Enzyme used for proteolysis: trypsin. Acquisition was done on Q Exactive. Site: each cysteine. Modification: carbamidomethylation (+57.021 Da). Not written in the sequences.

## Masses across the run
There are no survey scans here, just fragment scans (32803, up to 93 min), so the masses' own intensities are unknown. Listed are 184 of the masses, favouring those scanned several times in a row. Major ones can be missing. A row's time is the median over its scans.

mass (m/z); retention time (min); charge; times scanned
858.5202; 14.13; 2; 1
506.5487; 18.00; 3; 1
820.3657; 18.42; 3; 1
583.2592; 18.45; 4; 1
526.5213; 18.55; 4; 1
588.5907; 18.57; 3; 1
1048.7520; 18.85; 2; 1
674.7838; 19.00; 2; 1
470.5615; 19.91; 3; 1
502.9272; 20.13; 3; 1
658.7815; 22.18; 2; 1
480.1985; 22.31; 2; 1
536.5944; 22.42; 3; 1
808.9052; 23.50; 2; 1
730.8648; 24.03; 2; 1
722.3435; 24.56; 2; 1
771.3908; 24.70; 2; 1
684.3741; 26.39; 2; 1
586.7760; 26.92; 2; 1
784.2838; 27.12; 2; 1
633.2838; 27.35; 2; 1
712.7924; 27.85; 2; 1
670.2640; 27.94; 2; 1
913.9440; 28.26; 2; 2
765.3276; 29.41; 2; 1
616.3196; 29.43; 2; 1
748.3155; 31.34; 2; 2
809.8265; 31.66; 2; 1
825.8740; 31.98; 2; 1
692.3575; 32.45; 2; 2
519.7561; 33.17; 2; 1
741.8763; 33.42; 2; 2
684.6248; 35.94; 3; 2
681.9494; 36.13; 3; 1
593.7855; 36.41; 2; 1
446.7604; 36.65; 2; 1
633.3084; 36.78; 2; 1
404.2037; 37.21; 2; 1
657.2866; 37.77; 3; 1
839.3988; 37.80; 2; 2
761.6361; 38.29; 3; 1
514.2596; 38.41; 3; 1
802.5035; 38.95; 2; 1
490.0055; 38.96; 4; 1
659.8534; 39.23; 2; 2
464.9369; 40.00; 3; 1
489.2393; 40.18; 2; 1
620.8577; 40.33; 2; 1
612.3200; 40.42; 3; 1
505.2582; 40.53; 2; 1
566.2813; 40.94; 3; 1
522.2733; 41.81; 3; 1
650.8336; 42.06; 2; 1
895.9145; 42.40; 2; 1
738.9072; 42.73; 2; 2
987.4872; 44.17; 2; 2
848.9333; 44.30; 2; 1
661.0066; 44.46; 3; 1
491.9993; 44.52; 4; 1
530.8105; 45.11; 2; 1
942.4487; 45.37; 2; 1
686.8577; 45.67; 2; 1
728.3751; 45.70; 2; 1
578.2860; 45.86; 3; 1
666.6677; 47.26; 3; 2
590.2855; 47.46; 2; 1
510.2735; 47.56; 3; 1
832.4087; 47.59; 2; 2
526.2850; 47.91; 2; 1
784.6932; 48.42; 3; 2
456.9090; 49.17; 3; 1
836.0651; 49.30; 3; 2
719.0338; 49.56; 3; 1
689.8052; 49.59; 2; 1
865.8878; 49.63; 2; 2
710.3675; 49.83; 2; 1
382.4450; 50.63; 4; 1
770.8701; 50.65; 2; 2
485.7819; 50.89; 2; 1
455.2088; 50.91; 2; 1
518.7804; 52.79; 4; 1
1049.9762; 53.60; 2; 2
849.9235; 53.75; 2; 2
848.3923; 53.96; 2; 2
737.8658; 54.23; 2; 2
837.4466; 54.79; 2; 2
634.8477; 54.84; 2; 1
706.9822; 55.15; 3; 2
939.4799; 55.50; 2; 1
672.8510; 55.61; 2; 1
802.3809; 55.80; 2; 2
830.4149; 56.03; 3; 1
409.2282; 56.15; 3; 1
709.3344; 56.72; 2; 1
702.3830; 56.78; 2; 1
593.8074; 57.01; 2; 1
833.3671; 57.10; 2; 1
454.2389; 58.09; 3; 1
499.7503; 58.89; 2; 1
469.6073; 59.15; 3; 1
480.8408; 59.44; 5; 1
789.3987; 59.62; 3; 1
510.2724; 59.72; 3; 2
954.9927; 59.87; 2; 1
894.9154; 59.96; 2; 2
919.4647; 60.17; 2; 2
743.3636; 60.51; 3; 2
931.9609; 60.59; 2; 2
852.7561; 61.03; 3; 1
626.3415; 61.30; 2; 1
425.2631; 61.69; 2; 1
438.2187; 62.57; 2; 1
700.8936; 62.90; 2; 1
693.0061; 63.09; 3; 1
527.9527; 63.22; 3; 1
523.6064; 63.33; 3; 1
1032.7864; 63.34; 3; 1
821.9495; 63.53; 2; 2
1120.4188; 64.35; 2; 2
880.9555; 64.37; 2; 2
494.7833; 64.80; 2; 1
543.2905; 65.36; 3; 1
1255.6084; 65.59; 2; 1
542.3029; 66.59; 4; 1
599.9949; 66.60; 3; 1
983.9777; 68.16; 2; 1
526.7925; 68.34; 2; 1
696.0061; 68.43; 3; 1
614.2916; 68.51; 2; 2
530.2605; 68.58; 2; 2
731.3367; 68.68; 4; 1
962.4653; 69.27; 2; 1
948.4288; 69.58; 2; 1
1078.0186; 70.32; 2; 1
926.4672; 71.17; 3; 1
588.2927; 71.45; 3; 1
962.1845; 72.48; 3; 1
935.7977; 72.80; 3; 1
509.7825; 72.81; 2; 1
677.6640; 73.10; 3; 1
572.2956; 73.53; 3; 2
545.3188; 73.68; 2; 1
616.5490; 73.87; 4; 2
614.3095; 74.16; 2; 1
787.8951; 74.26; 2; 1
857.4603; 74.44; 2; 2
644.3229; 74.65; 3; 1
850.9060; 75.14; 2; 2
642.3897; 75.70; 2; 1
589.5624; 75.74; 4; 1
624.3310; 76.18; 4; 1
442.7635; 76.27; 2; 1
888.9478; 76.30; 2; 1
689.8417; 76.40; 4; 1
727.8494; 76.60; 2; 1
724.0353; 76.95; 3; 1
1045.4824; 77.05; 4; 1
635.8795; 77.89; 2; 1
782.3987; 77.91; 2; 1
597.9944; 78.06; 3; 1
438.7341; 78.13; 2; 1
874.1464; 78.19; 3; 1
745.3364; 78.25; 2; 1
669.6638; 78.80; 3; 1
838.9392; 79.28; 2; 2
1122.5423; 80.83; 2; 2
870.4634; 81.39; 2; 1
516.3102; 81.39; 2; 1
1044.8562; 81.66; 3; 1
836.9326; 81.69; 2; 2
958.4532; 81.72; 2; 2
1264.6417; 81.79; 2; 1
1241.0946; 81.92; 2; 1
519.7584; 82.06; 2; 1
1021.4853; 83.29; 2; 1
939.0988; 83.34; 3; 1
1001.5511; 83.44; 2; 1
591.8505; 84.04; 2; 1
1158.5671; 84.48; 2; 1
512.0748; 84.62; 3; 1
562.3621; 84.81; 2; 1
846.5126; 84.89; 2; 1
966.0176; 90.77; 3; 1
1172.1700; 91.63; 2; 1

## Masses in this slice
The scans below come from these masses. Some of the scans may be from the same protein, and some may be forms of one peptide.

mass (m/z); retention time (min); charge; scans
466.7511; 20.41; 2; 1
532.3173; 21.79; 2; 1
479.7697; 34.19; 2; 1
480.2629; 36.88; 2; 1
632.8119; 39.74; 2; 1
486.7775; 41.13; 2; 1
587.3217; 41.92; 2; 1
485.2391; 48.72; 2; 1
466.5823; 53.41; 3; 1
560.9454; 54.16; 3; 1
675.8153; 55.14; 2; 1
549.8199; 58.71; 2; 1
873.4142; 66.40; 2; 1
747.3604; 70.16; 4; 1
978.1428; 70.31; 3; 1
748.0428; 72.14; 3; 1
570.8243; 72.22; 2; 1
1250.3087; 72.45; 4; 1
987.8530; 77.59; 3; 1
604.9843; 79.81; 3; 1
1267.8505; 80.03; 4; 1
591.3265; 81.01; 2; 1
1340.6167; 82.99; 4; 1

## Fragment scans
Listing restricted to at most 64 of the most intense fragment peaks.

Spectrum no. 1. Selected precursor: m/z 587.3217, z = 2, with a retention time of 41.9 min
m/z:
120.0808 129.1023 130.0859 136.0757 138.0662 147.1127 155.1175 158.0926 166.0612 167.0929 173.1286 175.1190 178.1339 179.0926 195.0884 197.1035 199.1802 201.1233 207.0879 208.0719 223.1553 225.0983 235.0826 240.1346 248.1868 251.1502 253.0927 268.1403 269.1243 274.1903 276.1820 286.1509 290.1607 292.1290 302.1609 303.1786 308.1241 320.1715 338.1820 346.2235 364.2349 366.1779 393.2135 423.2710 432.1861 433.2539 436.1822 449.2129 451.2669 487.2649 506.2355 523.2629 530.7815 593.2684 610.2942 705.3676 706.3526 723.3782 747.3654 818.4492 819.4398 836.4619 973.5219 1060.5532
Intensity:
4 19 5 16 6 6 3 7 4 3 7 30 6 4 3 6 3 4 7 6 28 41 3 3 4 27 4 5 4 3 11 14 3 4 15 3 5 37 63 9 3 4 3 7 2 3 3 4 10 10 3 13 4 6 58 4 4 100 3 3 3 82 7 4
Putative peptide: ISHLISGYQR
Confidence in the match: secure, 99%
Lower-ranked matches: none found
Peak annotations: Y immonium (136.0757), y1-17 (158.0926), a2 (173.1286), y1 (175.1190), int(SH-28) (197.1035), b2 (201.1233), int(SH-18) (207.0879), int(HL-28) (223.1553), int(SH) (225.0983), int(HL) (251.1502), y2-17 (286.1509), int(YQ) (292.1290), y2 (303.1786), int(SGY) (308.1241), b3-18 (320.1715), b3 (338.1820), int(HLI) (364.2349), a4 (423.2710), b4-18 (433.2539), int(SGYQ) (436.1822), y3-17 (449.2129), b4 (451.2669), y8^2+ (487.2649), y4-17 (506.2355), y4 (523.2629), y9^2+ (530.7815), y5-17 (593.2684), y5 (610.2942), y6-18 (705.3676), y6-17 (706.3526), y6 (723.3782), y7-18 (818.4492), y7-17 (819.4398), y7 (836.4619), y8 (973.5219), y9 (1060.5532)

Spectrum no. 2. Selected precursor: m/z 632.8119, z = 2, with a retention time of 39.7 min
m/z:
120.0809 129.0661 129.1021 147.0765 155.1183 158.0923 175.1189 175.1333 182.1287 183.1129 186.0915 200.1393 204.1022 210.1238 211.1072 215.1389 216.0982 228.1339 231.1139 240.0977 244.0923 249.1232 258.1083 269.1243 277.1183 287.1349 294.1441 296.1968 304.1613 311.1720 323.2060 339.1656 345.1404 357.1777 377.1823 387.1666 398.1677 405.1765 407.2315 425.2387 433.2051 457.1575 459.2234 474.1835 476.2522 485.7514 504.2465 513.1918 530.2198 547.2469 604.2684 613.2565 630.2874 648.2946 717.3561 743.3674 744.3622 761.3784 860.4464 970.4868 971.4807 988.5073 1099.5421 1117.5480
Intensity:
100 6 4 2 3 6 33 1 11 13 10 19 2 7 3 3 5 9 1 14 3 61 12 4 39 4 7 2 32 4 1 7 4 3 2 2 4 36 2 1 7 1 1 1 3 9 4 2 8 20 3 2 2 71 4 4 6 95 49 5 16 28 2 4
Putative peptide: FEQVITNEER
Confidence in the match: secure, 99%
Lower-ranked matches: none found
Peak annotations: F immonium (120.0809), y1-17 (158.0923), y1 (175.1189), int(QV-28) (200.1393), int(IT) (215.1389), int(TN) (216.0982), int(QV) (228.1339), int(EQ-18) (240.0977), int(NE) (244.0923), a2 (249.1232), int(EQ) (258.1083), b2 (277.1183), y2-17 (287.1349), y2 (304.1613), int(EQV-18) (339.1656), int(TNE) (345.1404), int(EQV) (357.1777), a3 (377.1823), b3-18 (387.1666), b3 (405.1765), y3 (433.2051), int(TNEE) (474.1835), a4 (476.2522), y8-18^2+ (485.7514), b4 (504.2465), y4-17 (530.2198), y4 (547.2469), y5-18 (630.2874), y5 (648.2946), y6-18 (743.3674), y6 (761.3784), y7 (860.4464), y8-18 (970.4868), y8-17 (971.4807), y8 (988.5073), y9-18 (1099.5421), y9 (1117.5480)

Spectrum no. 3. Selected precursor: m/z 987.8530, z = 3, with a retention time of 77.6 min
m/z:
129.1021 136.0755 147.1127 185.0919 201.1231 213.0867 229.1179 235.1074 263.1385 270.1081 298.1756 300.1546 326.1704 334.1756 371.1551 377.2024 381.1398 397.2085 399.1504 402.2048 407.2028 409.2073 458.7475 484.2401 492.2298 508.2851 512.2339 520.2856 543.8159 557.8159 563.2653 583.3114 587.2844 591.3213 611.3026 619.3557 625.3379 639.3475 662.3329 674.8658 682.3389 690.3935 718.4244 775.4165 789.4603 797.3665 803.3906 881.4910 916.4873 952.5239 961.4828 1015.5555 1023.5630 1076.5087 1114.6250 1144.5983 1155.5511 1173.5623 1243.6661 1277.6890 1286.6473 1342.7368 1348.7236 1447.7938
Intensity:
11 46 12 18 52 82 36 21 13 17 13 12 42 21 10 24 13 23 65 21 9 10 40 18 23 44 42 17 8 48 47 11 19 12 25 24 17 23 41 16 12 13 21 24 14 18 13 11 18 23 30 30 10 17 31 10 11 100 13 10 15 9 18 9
Putative peptide: VEPDIAPTAHLVVYAVLPDGEIVADTEK
Confidence in the match: secure, 98%
Lower-ranked matches: none found
Peak annotations: y1-18 (129.1021), Y immonium (136.0755), y1 (147.1127), a2 (201.1231), b2 (229.1179), int(PDG) (270.1081), a3 (298.1756), int(DIA) (300.1546), b3 (326.1704), int(VYA) (334.1756), y3 (377.2024), int(PDIA) (397.2085), int(PDGE) (399.1504), int(PTAH) (407.2028), y4 (492.2298), int(PDGEI) (512.2339), int(PTAHL) (520.2856), y5 (563.2653), y11^2+ (587.2844), int(PDGEIV) (611.3026), int(PTAHLV) (619.3557), y6 (662.3329), y7 (775.4165), y9 (961.4828), y10 (1076.5087), b11 (1144.5983), y11-18 (1155.5511), y11 (1173.5623), b12 (1243.6661), y12 (1286.6473), b13 (1342.7368)

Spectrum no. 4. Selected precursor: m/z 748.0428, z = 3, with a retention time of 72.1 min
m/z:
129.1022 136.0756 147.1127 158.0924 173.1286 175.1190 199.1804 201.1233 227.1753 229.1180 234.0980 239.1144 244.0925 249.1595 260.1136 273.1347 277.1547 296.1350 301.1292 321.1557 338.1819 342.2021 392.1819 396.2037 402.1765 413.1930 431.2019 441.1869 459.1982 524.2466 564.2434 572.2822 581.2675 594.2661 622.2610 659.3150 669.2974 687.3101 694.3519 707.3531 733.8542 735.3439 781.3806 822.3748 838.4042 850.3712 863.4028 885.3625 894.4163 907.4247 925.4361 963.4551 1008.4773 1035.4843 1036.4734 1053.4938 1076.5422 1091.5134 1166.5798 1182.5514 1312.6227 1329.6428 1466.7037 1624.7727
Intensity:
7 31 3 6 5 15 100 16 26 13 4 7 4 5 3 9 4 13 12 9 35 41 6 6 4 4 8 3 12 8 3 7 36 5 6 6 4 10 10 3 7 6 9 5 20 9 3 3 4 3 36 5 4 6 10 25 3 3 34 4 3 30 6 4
Putative peptide: LIDLYGTHYLQSGSLGGEYR
Confidence in the match: secure, 99%
Lower-ranked matches: none found
Peak annotations: Y immonium (136.0756), y1-17 (158.0924), int(SL-28) (173.1286), y1 (175.1190), a2 (199.1804), int(SL) (201.1233), b2 (227.1753), int(ID) (229.1180), int(TH) (239.1144), int(GGE) (244.0925), int(LY-28) (249.1595), int(HY-28) (273.1347), int(LY) (277.1547), int(GTH) (296.1350), int(HY) (301.1292), y2-17 (321.1557), y2 (338.1819), b3 (342.2021), int(DLY) (392.1819), int(THY) (402.1765), int(YGTH) (459.1982), y4 (524.2466), y5-17 (564.2434), y5 (581.2675), y6 (694.3519), y13^2+ (733.8542), y7 (781.3806), y8 (838.4042), y16^2+ (894.4163), y9-18 (907.4247), y9 (925.4361), y18^2+ (1008.4773), y10-18 (1035.4843), y10-17 (1036.4734), y10 (1053.4938), b9 (1076.5422), y11 (1166.5798), y12-17 (1312.6227), y12 (1329.6428), y13 (1466.7037), y15 (1624.7727)

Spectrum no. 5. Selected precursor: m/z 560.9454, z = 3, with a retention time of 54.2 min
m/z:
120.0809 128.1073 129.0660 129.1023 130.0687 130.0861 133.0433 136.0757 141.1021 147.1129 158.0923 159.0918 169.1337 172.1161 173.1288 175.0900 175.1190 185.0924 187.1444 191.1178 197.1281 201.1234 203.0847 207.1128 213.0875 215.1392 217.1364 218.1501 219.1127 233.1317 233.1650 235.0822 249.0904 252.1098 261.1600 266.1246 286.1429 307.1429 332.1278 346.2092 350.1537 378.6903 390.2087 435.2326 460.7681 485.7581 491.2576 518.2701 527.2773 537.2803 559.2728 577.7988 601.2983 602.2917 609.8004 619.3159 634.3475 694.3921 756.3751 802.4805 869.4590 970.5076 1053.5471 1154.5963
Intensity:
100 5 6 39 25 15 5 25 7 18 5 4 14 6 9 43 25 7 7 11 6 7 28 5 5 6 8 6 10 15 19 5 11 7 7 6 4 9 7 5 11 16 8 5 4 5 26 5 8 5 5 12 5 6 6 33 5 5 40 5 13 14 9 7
Putative peptide: MAFLTM(ox)TLHQGGTTR
Confidence in the match: secure, 99%
Lower-ranked matches: none found
Peak annotations: F immonium (120.0809), y1-17 (158.0923), a2 (175.0900), y1 (175.1190), int(LT-28) (187.1444), int(AF-28) (191.1178), int(LT-18) (197.1281), b2 (203.0847), int(LT) (215.1392), int(AF) (219.1127), int(FL-28) (233.1650), int(TM(ox)) (249.0904), int(FL) (261.1600), int(HQ) (266.1246), b3 (350.1537), y7^2+ (378.6903), y8^2+ (435.2326), y9^2+ (485.7581), y5 (491.2576), y10-64^2+ (527.2773), y10^2+ (559.2728), y11-64^2+ (577.7988), y6-17 (602.2917), y11^2+ (609.8004), y6 (619.3159), y7 (756.3751), y8 (869.4590), y9 (970.5076), y10-64 (1053.5471), y11-64 (1154.5963)

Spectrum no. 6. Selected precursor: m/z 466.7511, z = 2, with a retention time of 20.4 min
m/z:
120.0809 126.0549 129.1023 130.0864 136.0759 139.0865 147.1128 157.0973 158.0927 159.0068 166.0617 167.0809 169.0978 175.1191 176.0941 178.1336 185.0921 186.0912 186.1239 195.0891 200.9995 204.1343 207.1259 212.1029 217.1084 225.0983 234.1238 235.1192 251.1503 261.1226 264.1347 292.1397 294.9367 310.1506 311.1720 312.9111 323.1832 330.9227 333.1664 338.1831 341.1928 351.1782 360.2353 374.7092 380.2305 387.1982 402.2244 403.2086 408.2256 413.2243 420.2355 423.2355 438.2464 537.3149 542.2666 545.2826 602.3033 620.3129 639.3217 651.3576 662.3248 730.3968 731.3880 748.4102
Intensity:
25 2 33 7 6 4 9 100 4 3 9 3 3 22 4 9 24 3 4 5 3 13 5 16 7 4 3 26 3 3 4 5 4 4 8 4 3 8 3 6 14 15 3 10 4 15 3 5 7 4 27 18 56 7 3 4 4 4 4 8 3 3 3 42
Putative peptide: SPPNVPHGK
Confidence in the match: secure, 99%
Lower-ranked matches: none found
Peak annotations: y1-18 (129.1023), y1-17 (130.0864), y1 (147.1128), a2 (157.0973), b2-18 (167.0809), b2 (185.0921), y2-18 (186.1239), int(HG) (195.0891), y2 (204.1343), int(PH-28) (207.1259), int(PN) (212.1029), int(PH) (235.1192), b3-18 (264.1347), int(PHG) (292.1397), int(PNV) (311.1720), y3-18 (323.1832), y3 (341.1928), y7^2+ (374.7092), int(PPNV) (408.2256), y4-18 (420.2355), y8^2+ (423.2355), y4 (438.2464), y5 (537.3149), int(PNVPH) (545.2826), int(PNVPHG) (602.3033), y6 (651.3576), y7-17 (731.3880), y7 (748.4102)

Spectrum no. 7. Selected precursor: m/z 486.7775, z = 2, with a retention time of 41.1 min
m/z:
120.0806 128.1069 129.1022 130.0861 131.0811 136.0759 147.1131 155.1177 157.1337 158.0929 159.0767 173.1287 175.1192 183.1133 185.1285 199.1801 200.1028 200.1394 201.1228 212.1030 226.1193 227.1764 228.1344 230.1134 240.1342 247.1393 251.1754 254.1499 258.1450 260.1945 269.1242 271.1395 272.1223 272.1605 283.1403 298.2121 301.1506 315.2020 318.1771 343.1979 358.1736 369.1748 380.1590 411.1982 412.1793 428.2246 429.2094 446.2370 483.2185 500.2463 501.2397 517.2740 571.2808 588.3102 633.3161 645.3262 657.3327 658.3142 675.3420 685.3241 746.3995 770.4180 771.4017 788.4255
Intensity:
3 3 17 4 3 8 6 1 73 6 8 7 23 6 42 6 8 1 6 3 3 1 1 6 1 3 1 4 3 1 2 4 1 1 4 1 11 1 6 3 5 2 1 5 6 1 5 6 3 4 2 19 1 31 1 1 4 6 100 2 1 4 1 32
Putative peptide: ALISAAQE(me)R
Confidence in the match: probable, 90%
Lower-ranked matches: none found
Peak annotations: int(SA-28) (131.0811), a2 (157.1337), y1-17 (158.0929), int(SA) (159.0767), int(IS-28) (173.1287), y1 (175.1192), int(IS-18) (183.1133), b2 (185.1285), int(LI-28) (199.1801), int(AQ) (200.1028), int(IS) (201.1228), int(SAA-18) (212.1030), int(LI) (227.1764), int(SAA) (230.1134), int(ISA-18) (254.1499), int(AAQ) (271.1395), int(QE(me)) (272.1223), int(ISA) (272.1605), b3 (298.2121), y2-17 (301.1506), y2 (318.1771), int(ISAA) (343.1979), int(SAAQ) (358.1736), y3-18 (428.2246), y3-17 (429.2094), y3 (446.2370), y4-17 (500.2463), y4 (517.2740), y5-17 (571.2808), y5 (588.3102), y6-18 (657.3327), y6-17 (658.3142), y6 (675.3420), y7-18 (770.4180), y7-17 (771.4017), y7 (788.4255)

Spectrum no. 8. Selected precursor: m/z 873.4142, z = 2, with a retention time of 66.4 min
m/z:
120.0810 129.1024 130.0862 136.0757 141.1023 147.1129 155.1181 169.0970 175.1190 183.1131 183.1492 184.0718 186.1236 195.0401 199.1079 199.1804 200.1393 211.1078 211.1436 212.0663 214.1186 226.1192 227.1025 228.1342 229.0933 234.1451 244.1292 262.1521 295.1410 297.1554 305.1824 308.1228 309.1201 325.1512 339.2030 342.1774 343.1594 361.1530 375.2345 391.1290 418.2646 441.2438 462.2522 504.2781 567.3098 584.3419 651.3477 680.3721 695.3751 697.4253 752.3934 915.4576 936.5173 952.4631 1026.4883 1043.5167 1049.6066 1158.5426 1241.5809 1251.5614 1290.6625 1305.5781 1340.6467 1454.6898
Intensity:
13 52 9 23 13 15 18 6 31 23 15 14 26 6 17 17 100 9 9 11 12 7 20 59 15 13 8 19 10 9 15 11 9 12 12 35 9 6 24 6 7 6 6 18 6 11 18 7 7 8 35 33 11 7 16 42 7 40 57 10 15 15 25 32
Putative peptide: NINVM(ox)DQYTFELSR
Confidence in the match: secure, 99%
Lower-ranked matches: none found
Peak annotations: F immonium (120.0810), Y immonium (136.0757), y1 (175.1190), int(NV-28) (186.1236), a2 (200.1393), b2-17 (211.1078), int(NV) (214.1186), b2 (228.1342), y2 (262.1521), b3-17 (325.1512), b3 (342.1774), int(NVM(ox)) (361.1530), y3 (375.2345), int(M(ox)DQ) (391.1290), b4 (441.2438), y4 (504.2781), y5 (651.3477), y6 (752.3934), y7 (915.4576), y8-17 (1026.4883), y8 (1043.5167), y9 (1158.5426), y10-64 (1241.5809), y10 (1305.5781), y11-64 (1340.6467), y12-64 (1454.6898)
Further peaks fit a co-eluting peptide: IIKDNLIIQNYIASK/2 at m/z 873.51, with y1 (147.1129), y2 (234.1451), y3 (305.1824), y4 (418.2646), b5 (584.3419), y6 (695.3751), b6 (697.4253), y8 (936.5173), y9 (1049.6066)

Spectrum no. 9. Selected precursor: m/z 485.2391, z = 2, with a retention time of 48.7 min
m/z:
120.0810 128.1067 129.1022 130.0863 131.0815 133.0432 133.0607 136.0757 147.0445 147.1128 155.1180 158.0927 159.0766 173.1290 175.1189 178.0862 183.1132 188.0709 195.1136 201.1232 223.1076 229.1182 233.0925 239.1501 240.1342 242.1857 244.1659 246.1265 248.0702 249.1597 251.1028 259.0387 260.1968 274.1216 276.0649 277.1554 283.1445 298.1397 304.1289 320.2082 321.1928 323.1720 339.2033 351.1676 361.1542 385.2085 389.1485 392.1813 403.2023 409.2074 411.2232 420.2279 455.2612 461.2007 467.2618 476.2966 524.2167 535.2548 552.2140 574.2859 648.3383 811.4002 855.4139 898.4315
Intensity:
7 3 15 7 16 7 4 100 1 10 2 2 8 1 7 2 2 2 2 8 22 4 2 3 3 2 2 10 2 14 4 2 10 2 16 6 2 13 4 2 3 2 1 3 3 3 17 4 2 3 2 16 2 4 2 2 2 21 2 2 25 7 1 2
Putative peptide: ASYLDCIK
Confidence in the match: secure, 99%
Lower-ranked matches: none found
Peak annotations: y1-18 (129.1022), y1-17 (130.0863), a2 (131.0815), C(cam) immonium (133.0432), Y immonium (136.0757), y1 (147.1128), b2 (159.0766), int(LD-28) (201.1232), int(SY-28) (223.1076), int(LD) (229.1182), int(SY-18) (233.0925), y2-18 (242.1857), int(CI-28) (246.1265), int(DC-28) (248.0702), int(YL-28) (249.1597), int(SY) (251.1028), y2 (260.1968), int(CI) (274.1216), int(DC) (276.0649), int(YL) (277.1554), b3-18 (304.1289), int(LDC) (389.1485), int(YLD) (392.1813), y3-17 (403.2023), y3 (420.2279), y4 (535.2548), int(YLDC) (552.2140), y5 (648.3383), y6 (811.4002), y7 (898.4315)

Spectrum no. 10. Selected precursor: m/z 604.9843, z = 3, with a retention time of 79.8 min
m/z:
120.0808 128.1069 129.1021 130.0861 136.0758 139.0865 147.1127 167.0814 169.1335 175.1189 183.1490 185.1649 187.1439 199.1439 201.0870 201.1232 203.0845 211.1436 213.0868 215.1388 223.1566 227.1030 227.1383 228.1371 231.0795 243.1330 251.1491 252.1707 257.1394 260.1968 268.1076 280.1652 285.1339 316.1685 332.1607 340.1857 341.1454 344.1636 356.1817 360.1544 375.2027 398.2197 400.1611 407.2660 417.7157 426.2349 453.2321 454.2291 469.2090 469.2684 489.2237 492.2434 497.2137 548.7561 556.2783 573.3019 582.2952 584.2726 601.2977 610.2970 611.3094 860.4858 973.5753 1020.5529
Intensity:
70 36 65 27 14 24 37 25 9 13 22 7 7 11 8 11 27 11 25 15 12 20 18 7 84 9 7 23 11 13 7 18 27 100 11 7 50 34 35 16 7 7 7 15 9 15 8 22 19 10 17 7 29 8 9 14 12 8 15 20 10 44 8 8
Putative peptide: (+26)-M(ox)GLPDFHIPENLFLK
Confidence in the match: probable, 90%
Lower-ranked matches: none found
Peak annotations: F immonium (120.0808), y1-18 (129.1021), y1-17 (130.0861), y1 (147.1127), b2-64 (167.0814), a2 (203.0845), b2 (231.0795), y2 (260.1968), b3-64 (280.1652), a3 (316.1685), int(IPE) (340.1857), int(PEN) (341.1454), b3 (344.1636), int(PDF) (360.1544), int(NLF) (375.2027), int(FHI) (398.2197), int(DFH) (400.1611), y3 (407.2660), int(IPEN) (454.2291), b5-64 (492.2434), int(PDFH) (497.2137), int(PENLF) (601.2977), int(PDFHI) (610.2970), y7 (860.4858), y8 (973.5753)

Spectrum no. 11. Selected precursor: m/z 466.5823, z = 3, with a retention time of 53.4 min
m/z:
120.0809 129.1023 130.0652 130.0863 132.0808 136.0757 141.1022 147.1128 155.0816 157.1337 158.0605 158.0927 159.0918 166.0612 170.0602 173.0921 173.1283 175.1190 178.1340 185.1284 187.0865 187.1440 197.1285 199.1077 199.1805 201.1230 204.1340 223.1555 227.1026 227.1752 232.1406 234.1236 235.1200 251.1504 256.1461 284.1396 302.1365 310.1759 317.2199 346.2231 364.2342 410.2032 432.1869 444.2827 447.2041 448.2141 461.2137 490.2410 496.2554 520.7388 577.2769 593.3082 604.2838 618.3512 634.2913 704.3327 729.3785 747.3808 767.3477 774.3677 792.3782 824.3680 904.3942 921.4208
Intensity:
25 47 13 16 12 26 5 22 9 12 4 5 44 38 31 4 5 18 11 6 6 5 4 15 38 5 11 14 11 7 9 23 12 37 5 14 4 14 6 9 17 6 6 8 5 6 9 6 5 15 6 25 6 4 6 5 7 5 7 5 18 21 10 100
Putative peptide: IIIHPGYNWRE
Confidence in the match: secure, 98%
Lower-ranked matches: none found
Peak annotations: Y immonium (136.0757), W immonium (159.0918), a2 (199.1805), b2 (227.1752), int(IIH) (364.2342), int(PGYN) (432.1869), y7^2+ (461.2137), y3 (490.2410), y8-18^2+ (520.7388), y9-18^2+ (577.2769), y4 (604.2838), y5 (767.3477), int(PGYNWR) (774.3677), y6 (824.3680), y7-17 (904.3942), y7 (921.4208)

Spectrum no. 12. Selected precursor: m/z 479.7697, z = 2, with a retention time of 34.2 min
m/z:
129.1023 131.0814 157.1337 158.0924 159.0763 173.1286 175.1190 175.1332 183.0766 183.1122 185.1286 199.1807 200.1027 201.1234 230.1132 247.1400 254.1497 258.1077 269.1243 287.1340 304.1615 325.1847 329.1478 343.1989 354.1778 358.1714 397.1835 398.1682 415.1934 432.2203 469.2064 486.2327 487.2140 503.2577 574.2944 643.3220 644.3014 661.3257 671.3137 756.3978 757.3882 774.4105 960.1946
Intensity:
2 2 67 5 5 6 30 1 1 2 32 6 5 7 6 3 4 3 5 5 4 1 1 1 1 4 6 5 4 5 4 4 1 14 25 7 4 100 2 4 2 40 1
Compared with scan 7, the neutral mass is about 14.02 Da lighter. The peaks in common include that scan's b2 and y1. Shifted by that mass: scan 7's y2 to 304.1615, y3 to 432.2203, y4 to 503.2577, y5 to 574.2944, y6 to 661.3257.
Putative peptide: ALISAAQER
Confidence in the match: secure, 99%
Lower-ranked matches: none found
Peak annotations: int(SA-28) (131.0814), a2 (157.1337), y1-17 (158.0924), int(SA) (159.0763), int(IS-28) (173.1286), y1 (175.1190), int(IS-18) (183.1122), b2 (185.1286), int(AQ) (200.1027), int(IS) (201.1234), int(SAA) (230.1132), int(QE) (258.1077), y2-17 (287.1340), y2 (304.1615), int(AQE) (329.1478), int(ISAA) (343.1989), int(SAAQ) (358.1714), y3-17 (415.1934), y3 (432.2203), y4-17 (486.2327), y4 (503.2577), y5 (574.2944), y6-18 (643.3220), y6-17 (644.3014), y6 (661.3257), y7-18 (756.3978), y7-17 (757.3882), y7 (774.4105)

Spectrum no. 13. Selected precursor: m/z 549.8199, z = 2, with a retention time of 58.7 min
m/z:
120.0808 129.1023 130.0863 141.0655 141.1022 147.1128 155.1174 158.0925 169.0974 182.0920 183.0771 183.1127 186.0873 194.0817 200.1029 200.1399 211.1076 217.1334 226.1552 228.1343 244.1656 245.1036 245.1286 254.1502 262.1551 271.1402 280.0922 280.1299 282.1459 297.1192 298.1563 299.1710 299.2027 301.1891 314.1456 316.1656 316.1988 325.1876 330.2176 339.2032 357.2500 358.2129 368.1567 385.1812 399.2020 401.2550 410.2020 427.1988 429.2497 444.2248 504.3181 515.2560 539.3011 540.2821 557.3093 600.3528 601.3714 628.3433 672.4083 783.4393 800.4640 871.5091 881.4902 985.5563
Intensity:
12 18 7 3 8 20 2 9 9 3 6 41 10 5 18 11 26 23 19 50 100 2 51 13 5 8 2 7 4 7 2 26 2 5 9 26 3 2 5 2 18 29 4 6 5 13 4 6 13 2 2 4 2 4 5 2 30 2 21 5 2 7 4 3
Putative peptide: LNAQAPFLPK
Confidence in the match: secure, 99%
Lower-ranked matches: none found
Peak annotations: F immonium (120.0808), y1-18 (129.1023), y1-17 (130.0863), int(AP-28) (141.1022), y1 (147.1128), int(NA-28) (158.0925), int(AP) (169.0974), int(NA) (186.0873), int(AQ) (200.1029), a2 (200.1399), b2-17 (211.1076), int(PF-28) (217.1334), y2-18 (226.1552), b2 (228.1343), y2 (244.1656), int(PF) (245.1286), int(AQA) (271.1402), b3-17 (282.1459), b3 (299.1710), y5^2+ (301.1891), int(NAQ) (314.1456), int(APF) (316.1656), y3 (357.2500), int(PFL) (358.2129), int(NAQA) (385.1812), b4-17 (410.2020), int(APFL) (429.2497), int(QAPF) (444.2248), y4 (504.3181), y5 (601.3714), y6 (672.4083), y7-17 (783.4393), y7 (800.4640), y8 (871.5091)

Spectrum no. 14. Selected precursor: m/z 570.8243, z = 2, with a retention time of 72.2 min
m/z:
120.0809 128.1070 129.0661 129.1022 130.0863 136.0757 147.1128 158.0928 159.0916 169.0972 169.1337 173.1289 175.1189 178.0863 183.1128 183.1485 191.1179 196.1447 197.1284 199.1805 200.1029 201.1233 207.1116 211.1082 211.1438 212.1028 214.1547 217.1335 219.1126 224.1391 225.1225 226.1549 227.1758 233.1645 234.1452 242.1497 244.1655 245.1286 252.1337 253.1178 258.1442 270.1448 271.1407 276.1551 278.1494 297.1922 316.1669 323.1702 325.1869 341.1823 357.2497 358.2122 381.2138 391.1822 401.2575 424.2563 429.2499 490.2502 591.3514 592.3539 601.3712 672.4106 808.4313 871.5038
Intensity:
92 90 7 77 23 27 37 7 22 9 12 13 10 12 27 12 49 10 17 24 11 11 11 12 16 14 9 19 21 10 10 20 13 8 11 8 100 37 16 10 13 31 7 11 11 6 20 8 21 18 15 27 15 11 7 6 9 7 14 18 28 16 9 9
Relative to scan 13, the neutral mass is about 42.01 Da heavier. Recurring here: that scan's y1, y2, y3, y5, y6 and y8. Shifted by that mass: that scan's b2 to 270.1448, b3 to 341.1823.
Putative peptide: (ac)-LNAQAPFLPK
Confidence in the match: probable, 85%
Lower-ranked matches: none found
Peak annotations: F immonium (120.0809), a1 (128.1070), y1-18 (129.1022), y1-17 (130.0863), y1 (147.1128), y2-18 (226.1549), a2 (242.1497), y2 (244.1655), b2-18 (252.1337), b2-17 (253.1178), b2 (270.1448), int(AQA) (271.1407), int(APF) (316.1669), b3-18 (323.1702), b3 (341.1823), y3 (357.2497), int(PFL) (358.2122), int(APFL) (429.2499), y5 (601.3712), y6 (672.4106), y8 (871.5038)

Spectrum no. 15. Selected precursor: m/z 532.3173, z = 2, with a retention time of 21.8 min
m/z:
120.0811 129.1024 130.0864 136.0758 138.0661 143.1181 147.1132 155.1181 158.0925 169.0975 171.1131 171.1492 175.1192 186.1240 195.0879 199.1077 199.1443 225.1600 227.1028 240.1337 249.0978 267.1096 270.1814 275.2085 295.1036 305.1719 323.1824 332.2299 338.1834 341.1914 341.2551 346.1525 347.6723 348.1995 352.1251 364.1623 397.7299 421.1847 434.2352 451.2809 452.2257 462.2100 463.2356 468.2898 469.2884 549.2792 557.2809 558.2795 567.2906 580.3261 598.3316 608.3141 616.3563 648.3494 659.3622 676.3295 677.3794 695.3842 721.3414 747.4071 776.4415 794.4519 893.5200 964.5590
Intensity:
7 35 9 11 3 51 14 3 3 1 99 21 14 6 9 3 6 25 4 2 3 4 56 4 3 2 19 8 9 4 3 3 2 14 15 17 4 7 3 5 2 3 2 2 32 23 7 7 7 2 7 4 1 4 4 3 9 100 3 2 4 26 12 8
Putative peptide: VAVVPEHGKK
Confidence in the match: secure, 99%
Lower-ranked matches: none found
Peak annotations: y1-18 (129.1024), y1-17 (130.0864), a2 (143.1181), y1 (147.1132), b2 (171.1131), int(VV-28) (171.1492), int(GK) (186.1240), int(HG) (195.0879), int(PE-28) (199.1077), int(VV) (199.1443), int(PE) (227.1028), int(EH-18) (249.0978), int(EH) (267.1096), b3 (270.1814), y2 (275.2085), int(HGK) (323.1824), y3 (332.2299), int(PEH-18) (346.1525), y6^2+ (348.1995), int(PEH) (364.1623), y7^2+ (397.7299), int(PEHG) (421.1847), y4-18 (451.2809), int(EHGK) (452.2257), y4 (469.2884), int(PEHGK) (549.2792), y5-18 (580.3261), y5 (598.3316), y6-18 (677.3794), y6 (695.3842), y7-18 (776.4415), y7 (794.4519), y8 (893.5200), y9 (964.5590)

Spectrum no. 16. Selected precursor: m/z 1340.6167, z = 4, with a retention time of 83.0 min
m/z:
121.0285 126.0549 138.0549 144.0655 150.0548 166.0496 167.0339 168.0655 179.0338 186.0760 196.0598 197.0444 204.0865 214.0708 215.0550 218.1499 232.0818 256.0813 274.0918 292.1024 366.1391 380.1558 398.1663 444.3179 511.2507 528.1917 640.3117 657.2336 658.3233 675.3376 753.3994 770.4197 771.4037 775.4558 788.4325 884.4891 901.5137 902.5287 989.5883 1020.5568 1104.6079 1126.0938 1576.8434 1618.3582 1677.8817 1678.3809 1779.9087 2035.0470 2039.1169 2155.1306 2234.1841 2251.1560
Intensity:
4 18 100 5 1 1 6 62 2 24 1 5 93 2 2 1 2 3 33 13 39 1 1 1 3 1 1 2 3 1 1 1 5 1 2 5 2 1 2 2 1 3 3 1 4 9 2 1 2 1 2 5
Putative peptide: unassigned

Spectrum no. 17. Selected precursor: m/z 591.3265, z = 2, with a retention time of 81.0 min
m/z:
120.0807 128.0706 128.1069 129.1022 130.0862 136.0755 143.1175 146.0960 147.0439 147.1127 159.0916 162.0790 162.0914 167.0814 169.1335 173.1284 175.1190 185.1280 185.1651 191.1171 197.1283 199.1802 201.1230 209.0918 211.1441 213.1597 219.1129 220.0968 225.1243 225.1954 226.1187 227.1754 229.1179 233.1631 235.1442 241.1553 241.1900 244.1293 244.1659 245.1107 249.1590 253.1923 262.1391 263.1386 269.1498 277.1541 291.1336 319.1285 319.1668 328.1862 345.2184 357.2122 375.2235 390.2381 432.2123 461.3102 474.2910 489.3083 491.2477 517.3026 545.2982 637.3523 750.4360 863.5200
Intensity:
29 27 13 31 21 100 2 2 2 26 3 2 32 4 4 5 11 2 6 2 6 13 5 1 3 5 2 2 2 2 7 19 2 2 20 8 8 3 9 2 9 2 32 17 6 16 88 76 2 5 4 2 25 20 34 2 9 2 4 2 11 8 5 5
Putative peptide: (+26)-YELIYVLDK
Confidence in the match: probable, 85%
Lower-ranked matches: none found
Peak annotations: y1-18 (129.1022), y1-17 (130.0862), Y immonium (136.0755), y1 (147.1127), a1 (162.0914), int(VL-28) (185.1651), int(LI-28) (199.1802), int(LD-28) (201.1230), int(VL) (213.1597), int(LI) (227.1754), int(LD) (229.1179), int(YV-28) (235.1442), y2-18 (244.1293), y2-17 (245.1107), int(IY-28) (249.1590), y2 (262.1391), int(YV) (263.1386), int(IY) (277.1541), a2 (291.1336), b2 (319.1285), int(VLD) (328.1862), y3-18 (357.2122), y3 (375.2235), int(LIY) (390.2381), b3 (432.2123), y4 (474.2910), int(LIYV) (489.3083), int(YVLD) (491.2477), a4 (517.3026), b4 (545.2982), y5 (637.3523), y6 (750.4360), y7 (863.5200)

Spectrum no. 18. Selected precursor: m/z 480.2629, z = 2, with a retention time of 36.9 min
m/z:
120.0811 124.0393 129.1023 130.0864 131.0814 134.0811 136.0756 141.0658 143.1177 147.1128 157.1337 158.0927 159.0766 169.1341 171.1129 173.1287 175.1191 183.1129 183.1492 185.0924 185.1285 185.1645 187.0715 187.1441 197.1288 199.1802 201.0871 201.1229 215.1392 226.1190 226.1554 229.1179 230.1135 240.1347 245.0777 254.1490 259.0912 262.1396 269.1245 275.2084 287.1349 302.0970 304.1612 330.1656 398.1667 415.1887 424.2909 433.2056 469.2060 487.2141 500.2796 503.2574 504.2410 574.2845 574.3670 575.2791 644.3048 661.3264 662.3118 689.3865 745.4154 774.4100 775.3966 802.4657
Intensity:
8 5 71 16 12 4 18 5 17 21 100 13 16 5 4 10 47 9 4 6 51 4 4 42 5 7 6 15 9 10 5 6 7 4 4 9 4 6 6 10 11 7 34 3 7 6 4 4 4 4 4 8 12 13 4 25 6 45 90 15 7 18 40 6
Relative to scan 12, the neutral mass is about 0.99 Da heavier. The peaks in common include that scan's b2, y1 and y2. Shifted by that mass: that scan's y3 to 433.2056, y4 to 504.2410, y5 to 575.2791, y6 to 662.3118, y7 to 775.3966.
Putative peptide: ALISAAQ(deam)ER
Confidence in the match: secure, 99%
Lower-ranked matches: none found
Peak annotations: int(SA-28) (131.0814), int(SA-18) (141.0658), a2 (157.1337), y1-17 (158.0927), int(SA) (159.0766), int(IS-28) (173.1287), y1 (175.1191), int(IS-18) (183.1129), b2 (185.1285), int(AQ(deam)) (201.0871), int(IS) (201.1229), int(SAA) (230.1135), int(Q(deam)E) (259.0912), y2-17 (287.1349), y2 (304.1612), y3 (433.2056), y4-17 (487.2141), y4 (504.2410), y5 (575.2791), y6-18 (644.3048), y6 (662.3118), y7 (775.3966)

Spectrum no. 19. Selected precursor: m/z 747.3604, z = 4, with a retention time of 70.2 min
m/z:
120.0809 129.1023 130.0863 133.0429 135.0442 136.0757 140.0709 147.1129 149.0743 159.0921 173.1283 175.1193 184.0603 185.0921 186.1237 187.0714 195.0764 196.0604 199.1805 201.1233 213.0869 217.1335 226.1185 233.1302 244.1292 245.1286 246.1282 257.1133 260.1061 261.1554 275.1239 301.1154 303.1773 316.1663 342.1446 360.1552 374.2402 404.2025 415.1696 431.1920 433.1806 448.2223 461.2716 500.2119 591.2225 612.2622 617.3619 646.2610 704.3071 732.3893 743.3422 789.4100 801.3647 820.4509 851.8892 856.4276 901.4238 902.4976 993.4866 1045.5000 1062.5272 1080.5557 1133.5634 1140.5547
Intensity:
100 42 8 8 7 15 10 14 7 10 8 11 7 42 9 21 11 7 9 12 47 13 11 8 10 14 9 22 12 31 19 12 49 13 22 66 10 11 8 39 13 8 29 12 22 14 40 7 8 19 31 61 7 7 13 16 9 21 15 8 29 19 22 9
Putative peptide: MQTTFHENMGNLQASLTPYTDELKSK selected as M+2
Confidence in the match: uncertain, 60%
Lower-ranked matches: none found
Peak annotations: F immonium (120.0809), y1-18 (129.1023), y1-17 (130.0863), Y immonium (136.0757), y1 (147.1129), b2 (260.1061), b11^2+ (646.2610), y9 (1080.5557)

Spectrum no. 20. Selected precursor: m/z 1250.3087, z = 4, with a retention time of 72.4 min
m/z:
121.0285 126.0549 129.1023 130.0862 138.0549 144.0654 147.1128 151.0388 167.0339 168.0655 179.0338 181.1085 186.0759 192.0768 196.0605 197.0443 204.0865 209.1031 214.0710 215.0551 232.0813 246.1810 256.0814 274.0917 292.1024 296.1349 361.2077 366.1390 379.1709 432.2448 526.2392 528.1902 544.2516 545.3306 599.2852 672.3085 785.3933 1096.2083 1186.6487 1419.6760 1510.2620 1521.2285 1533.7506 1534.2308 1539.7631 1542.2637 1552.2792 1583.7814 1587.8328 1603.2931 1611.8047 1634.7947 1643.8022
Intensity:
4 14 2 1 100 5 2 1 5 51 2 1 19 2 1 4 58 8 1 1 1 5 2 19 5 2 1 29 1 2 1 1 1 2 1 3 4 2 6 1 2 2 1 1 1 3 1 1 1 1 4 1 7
Putative peptide: AHSTFQISM(ox)N(HexNAc4Hex5NeuAc1)LSYTGSRPISNMVIADVK selected as M+1
Confidence in the match: probable, 90%
Lower-ranked matches: none found
Peak annotations: y1-18 (129.1023), y1-17 (130.0862), oxonium HexNAc fragment (138.0549), oxonium HexNAc fragment (144.0654), y1 (147.1128), oxonium HexNAc-2H2O (168.0655), y3^2+ (181.1085), oxonium HexNAc-H2O (186.0759), oxonium HexNAc (204.0865), b2 (209.1031), y2 (246.1810), oxonium NeuAc-H2O (274.0917), oxonium NeuAc (292.1024), b3 (296.1349), y3 (361.2077), oxonium HexHexNAc (366.1390), b4-18 (379.1709), y4 (432.2448), b5-18 (526.2392), oxonium Hex2HexNAc (528.1902), b5 (544.2516), y5 (545.3306), b6 (672.3085), b7 (785.3933), Y1^3+ (1096.2083), y11 (1186.6487), b26^2+ (1419.6760), Y0^2+ (1542.2637), Y1^2+ (1643.8022)

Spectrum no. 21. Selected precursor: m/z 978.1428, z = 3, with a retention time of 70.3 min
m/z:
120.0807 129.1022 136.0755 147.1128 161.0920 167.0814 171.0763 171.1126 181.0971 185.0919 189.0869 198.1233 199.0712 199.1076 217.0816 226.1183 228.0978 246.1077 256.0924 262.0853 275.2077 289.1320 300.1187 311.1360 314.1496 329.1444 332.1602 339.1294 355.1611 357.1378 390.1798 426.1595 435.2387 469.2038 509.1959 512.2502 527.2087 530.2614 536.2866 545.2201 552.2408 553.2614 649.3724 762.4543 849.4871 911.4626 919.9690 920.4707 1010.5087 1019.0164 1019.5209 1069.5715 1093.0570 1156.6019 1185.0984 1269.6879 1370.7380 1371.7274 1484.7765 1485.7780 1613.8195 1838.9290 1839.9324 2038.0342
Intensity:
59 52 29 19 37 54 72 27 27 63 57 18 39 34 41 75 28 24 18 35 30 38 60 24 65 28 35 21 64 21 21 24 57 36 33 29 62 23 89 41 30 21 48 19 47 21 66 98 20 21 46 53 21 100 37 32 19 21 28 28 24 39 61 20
Putative peptide: TSESGTPSFPTPQENTISGYSLLTCKK selected as M+2
Confidence in the match: probable, 95%
Lower-ranked matches: none found
Peak annotations: F immonium (120.0807), y1-18 (129.1022), Y immonium (136.0755), y1 (147.1128), a2 (161.0920), int(PS-18) (167.0814), b2-18 (171.0763), int(TP-28) (171.1126), int(TP-18) (181.0971), int(PS) (185.0919), b2 (189.0869), int(PQ-28) (198.1233), int(SE-18) (199.0712), int(TP) (199.1076), int(SE) (217.0816), int(PQ) (226.1183), int(SGT-18) (228.0978), int(SGT) (246.1077), int(TC) (262.0853), y2 (275.2077), int(CK) (289.1320), b3-18 (300.1187), int(PSF-18) (314.1496), int(PSF) (332.1602), int(PQE) (355.1611), int(TCK) (390.1798), y3 (435.2387), int(PQEN) (469.2038), int(PSFPT) (530.2614), y4 (536.2866), b6-18 (545.2201), int(PTPQE) (553.2614), y5 (649.3724), y6 (762.4543), y7 (849.4871), y16-17^2+ (911.4626), y16^2+ (919.9690), y16^2+ isotope (920.4707), y18-17^2+ (1010.5087), y18^2+ (1019.0164), y18^2+ isotope (1019.5209), y9 (1069.5715), y10 (1156.6019), y11 (1269.6879), y12 (1370.7380), y13 (1484.7765), y13 isotope (1485.7780), y14 (1613.8195), y16 (1838.9290), y16 isotope (1839.9324)

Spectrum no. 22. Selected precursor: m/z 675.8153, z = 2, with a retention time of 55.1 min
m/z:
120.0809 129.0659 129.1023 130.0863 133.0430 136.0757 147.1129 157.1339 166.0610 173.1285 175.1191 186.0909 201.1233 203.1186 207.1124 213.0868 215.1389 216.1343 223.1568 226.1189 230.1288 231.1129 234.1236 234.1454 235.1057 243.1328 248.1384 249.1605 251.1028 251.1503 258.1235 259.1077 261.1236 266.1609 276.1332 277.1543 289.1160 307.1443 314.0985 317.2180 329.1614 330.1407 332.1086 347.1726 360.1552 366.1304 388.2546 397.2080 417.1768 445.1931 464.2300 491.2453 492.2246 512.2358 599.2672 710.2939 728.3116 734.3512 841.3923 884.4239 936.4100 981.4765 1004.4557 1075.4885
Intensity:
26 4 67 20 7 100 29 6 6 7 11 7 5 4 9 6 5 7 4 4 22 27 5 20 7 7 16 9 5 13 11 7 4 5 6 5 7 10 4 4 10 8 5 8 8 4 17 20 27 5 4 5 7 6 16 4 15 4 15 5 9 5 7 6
Putative peptide: QFAYLESDYSK
Confidence in the match: secure, 99%
Lower-ranked matches: none found
Peak annotations: F immonium (120.0809), y1-18 (129.1023), y1-17 (130.0863), Y immonium (136.0757), y1 (147.1129), int(AY-28) (207.1124), int(LE-28) (215.1389), y2-18 (216.1343), y2 (234.1454), int(AY) (235.1057), int(LE) (243.1328), a2 (248.1384), int(YL-28) (249.1605), int(YS) (251.1028), b2-18 (258.1235), b2-17 (259.1077), b2 (276.1332), int(YL) (277.1543), int(ESD-18) (314.0985), b3-18 (329.1614), b3-17 (330.1407), int(ESD) (332.1086), b3 (347.1726), int(SDY) (366.1304), y3 (397.2080), int(LESD) (445.1931), b4-18 (492.2246), y4 (512.2358), y5 (599.2672), y6-18 (710.2939), y6 (728.3116), b6-18 (734.3512), y7 (841.3923), b8-18 (936.4100), y8 (1004.4557), y9 (1075.4885)

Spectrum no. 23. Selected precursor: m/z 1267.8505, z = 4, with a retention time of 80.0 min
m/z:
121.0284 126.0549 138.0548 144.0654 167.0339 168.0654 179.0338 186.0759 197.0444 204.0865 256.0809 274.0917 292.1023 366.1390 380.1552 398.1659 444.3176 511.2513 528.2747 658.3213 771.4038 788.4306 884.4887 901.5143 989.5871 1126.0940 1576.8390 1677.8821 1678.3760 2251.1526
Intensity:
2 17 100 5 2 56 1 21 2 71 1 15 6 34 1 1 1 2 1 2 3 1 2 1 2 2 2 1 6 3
Putative peptide: none found

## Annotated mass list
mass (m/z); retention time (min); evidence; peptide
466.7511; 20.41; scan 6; SPPNVPHGK
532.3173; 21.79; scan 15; VAVVPEHGKK
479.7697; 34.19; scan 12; ALISAAQER
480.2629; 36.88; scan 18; ALISAAQ(deam)ER
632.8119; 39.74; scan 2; FEQVITNEER
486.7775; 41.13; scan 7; ALISAAQE(me)R
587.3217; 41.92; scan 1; ISHLISGYQR
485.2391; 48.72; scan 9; ASYLDCIK
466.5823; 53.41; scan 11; IIIHPGYNWRE
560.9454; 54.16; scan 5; MAFLTM(ox)TLHQGGTTR
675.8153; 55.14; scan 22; QFAYLESDYSK
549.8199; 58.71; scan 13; LNAQAPFLPK
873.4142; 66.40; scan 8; NINVM(ox)DQYTFELSR
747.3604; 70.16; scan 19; MQTTFHENMGNLQASLTPYTDELKSK selected as M+2 (uncertain)
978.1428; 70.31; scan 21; TSESGTPSFPTPQENTISGYSLLTCKK selected as M+2
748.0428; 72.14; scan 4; LIDLYGTHYLQSGSLGGEYR
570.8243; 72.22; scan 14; (ac)-LNAQAPFLPK
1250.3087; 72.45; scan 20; AHSTFQISM(ox)N(HexNAc4Hex5NeuAc1)LSYTGSRPISNMVIADVK selected as M+1
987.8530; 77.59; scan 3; VEPDIAPTAHLVVYAVLPDGEIVADTEK
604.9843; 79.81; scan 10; (+26)-M(ox)GLPDFHIPENLFLK
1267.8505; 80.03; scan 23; unlabelled
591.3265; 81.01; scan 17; (+26)-YELIYVLDK
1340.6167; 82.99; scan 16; unlabelled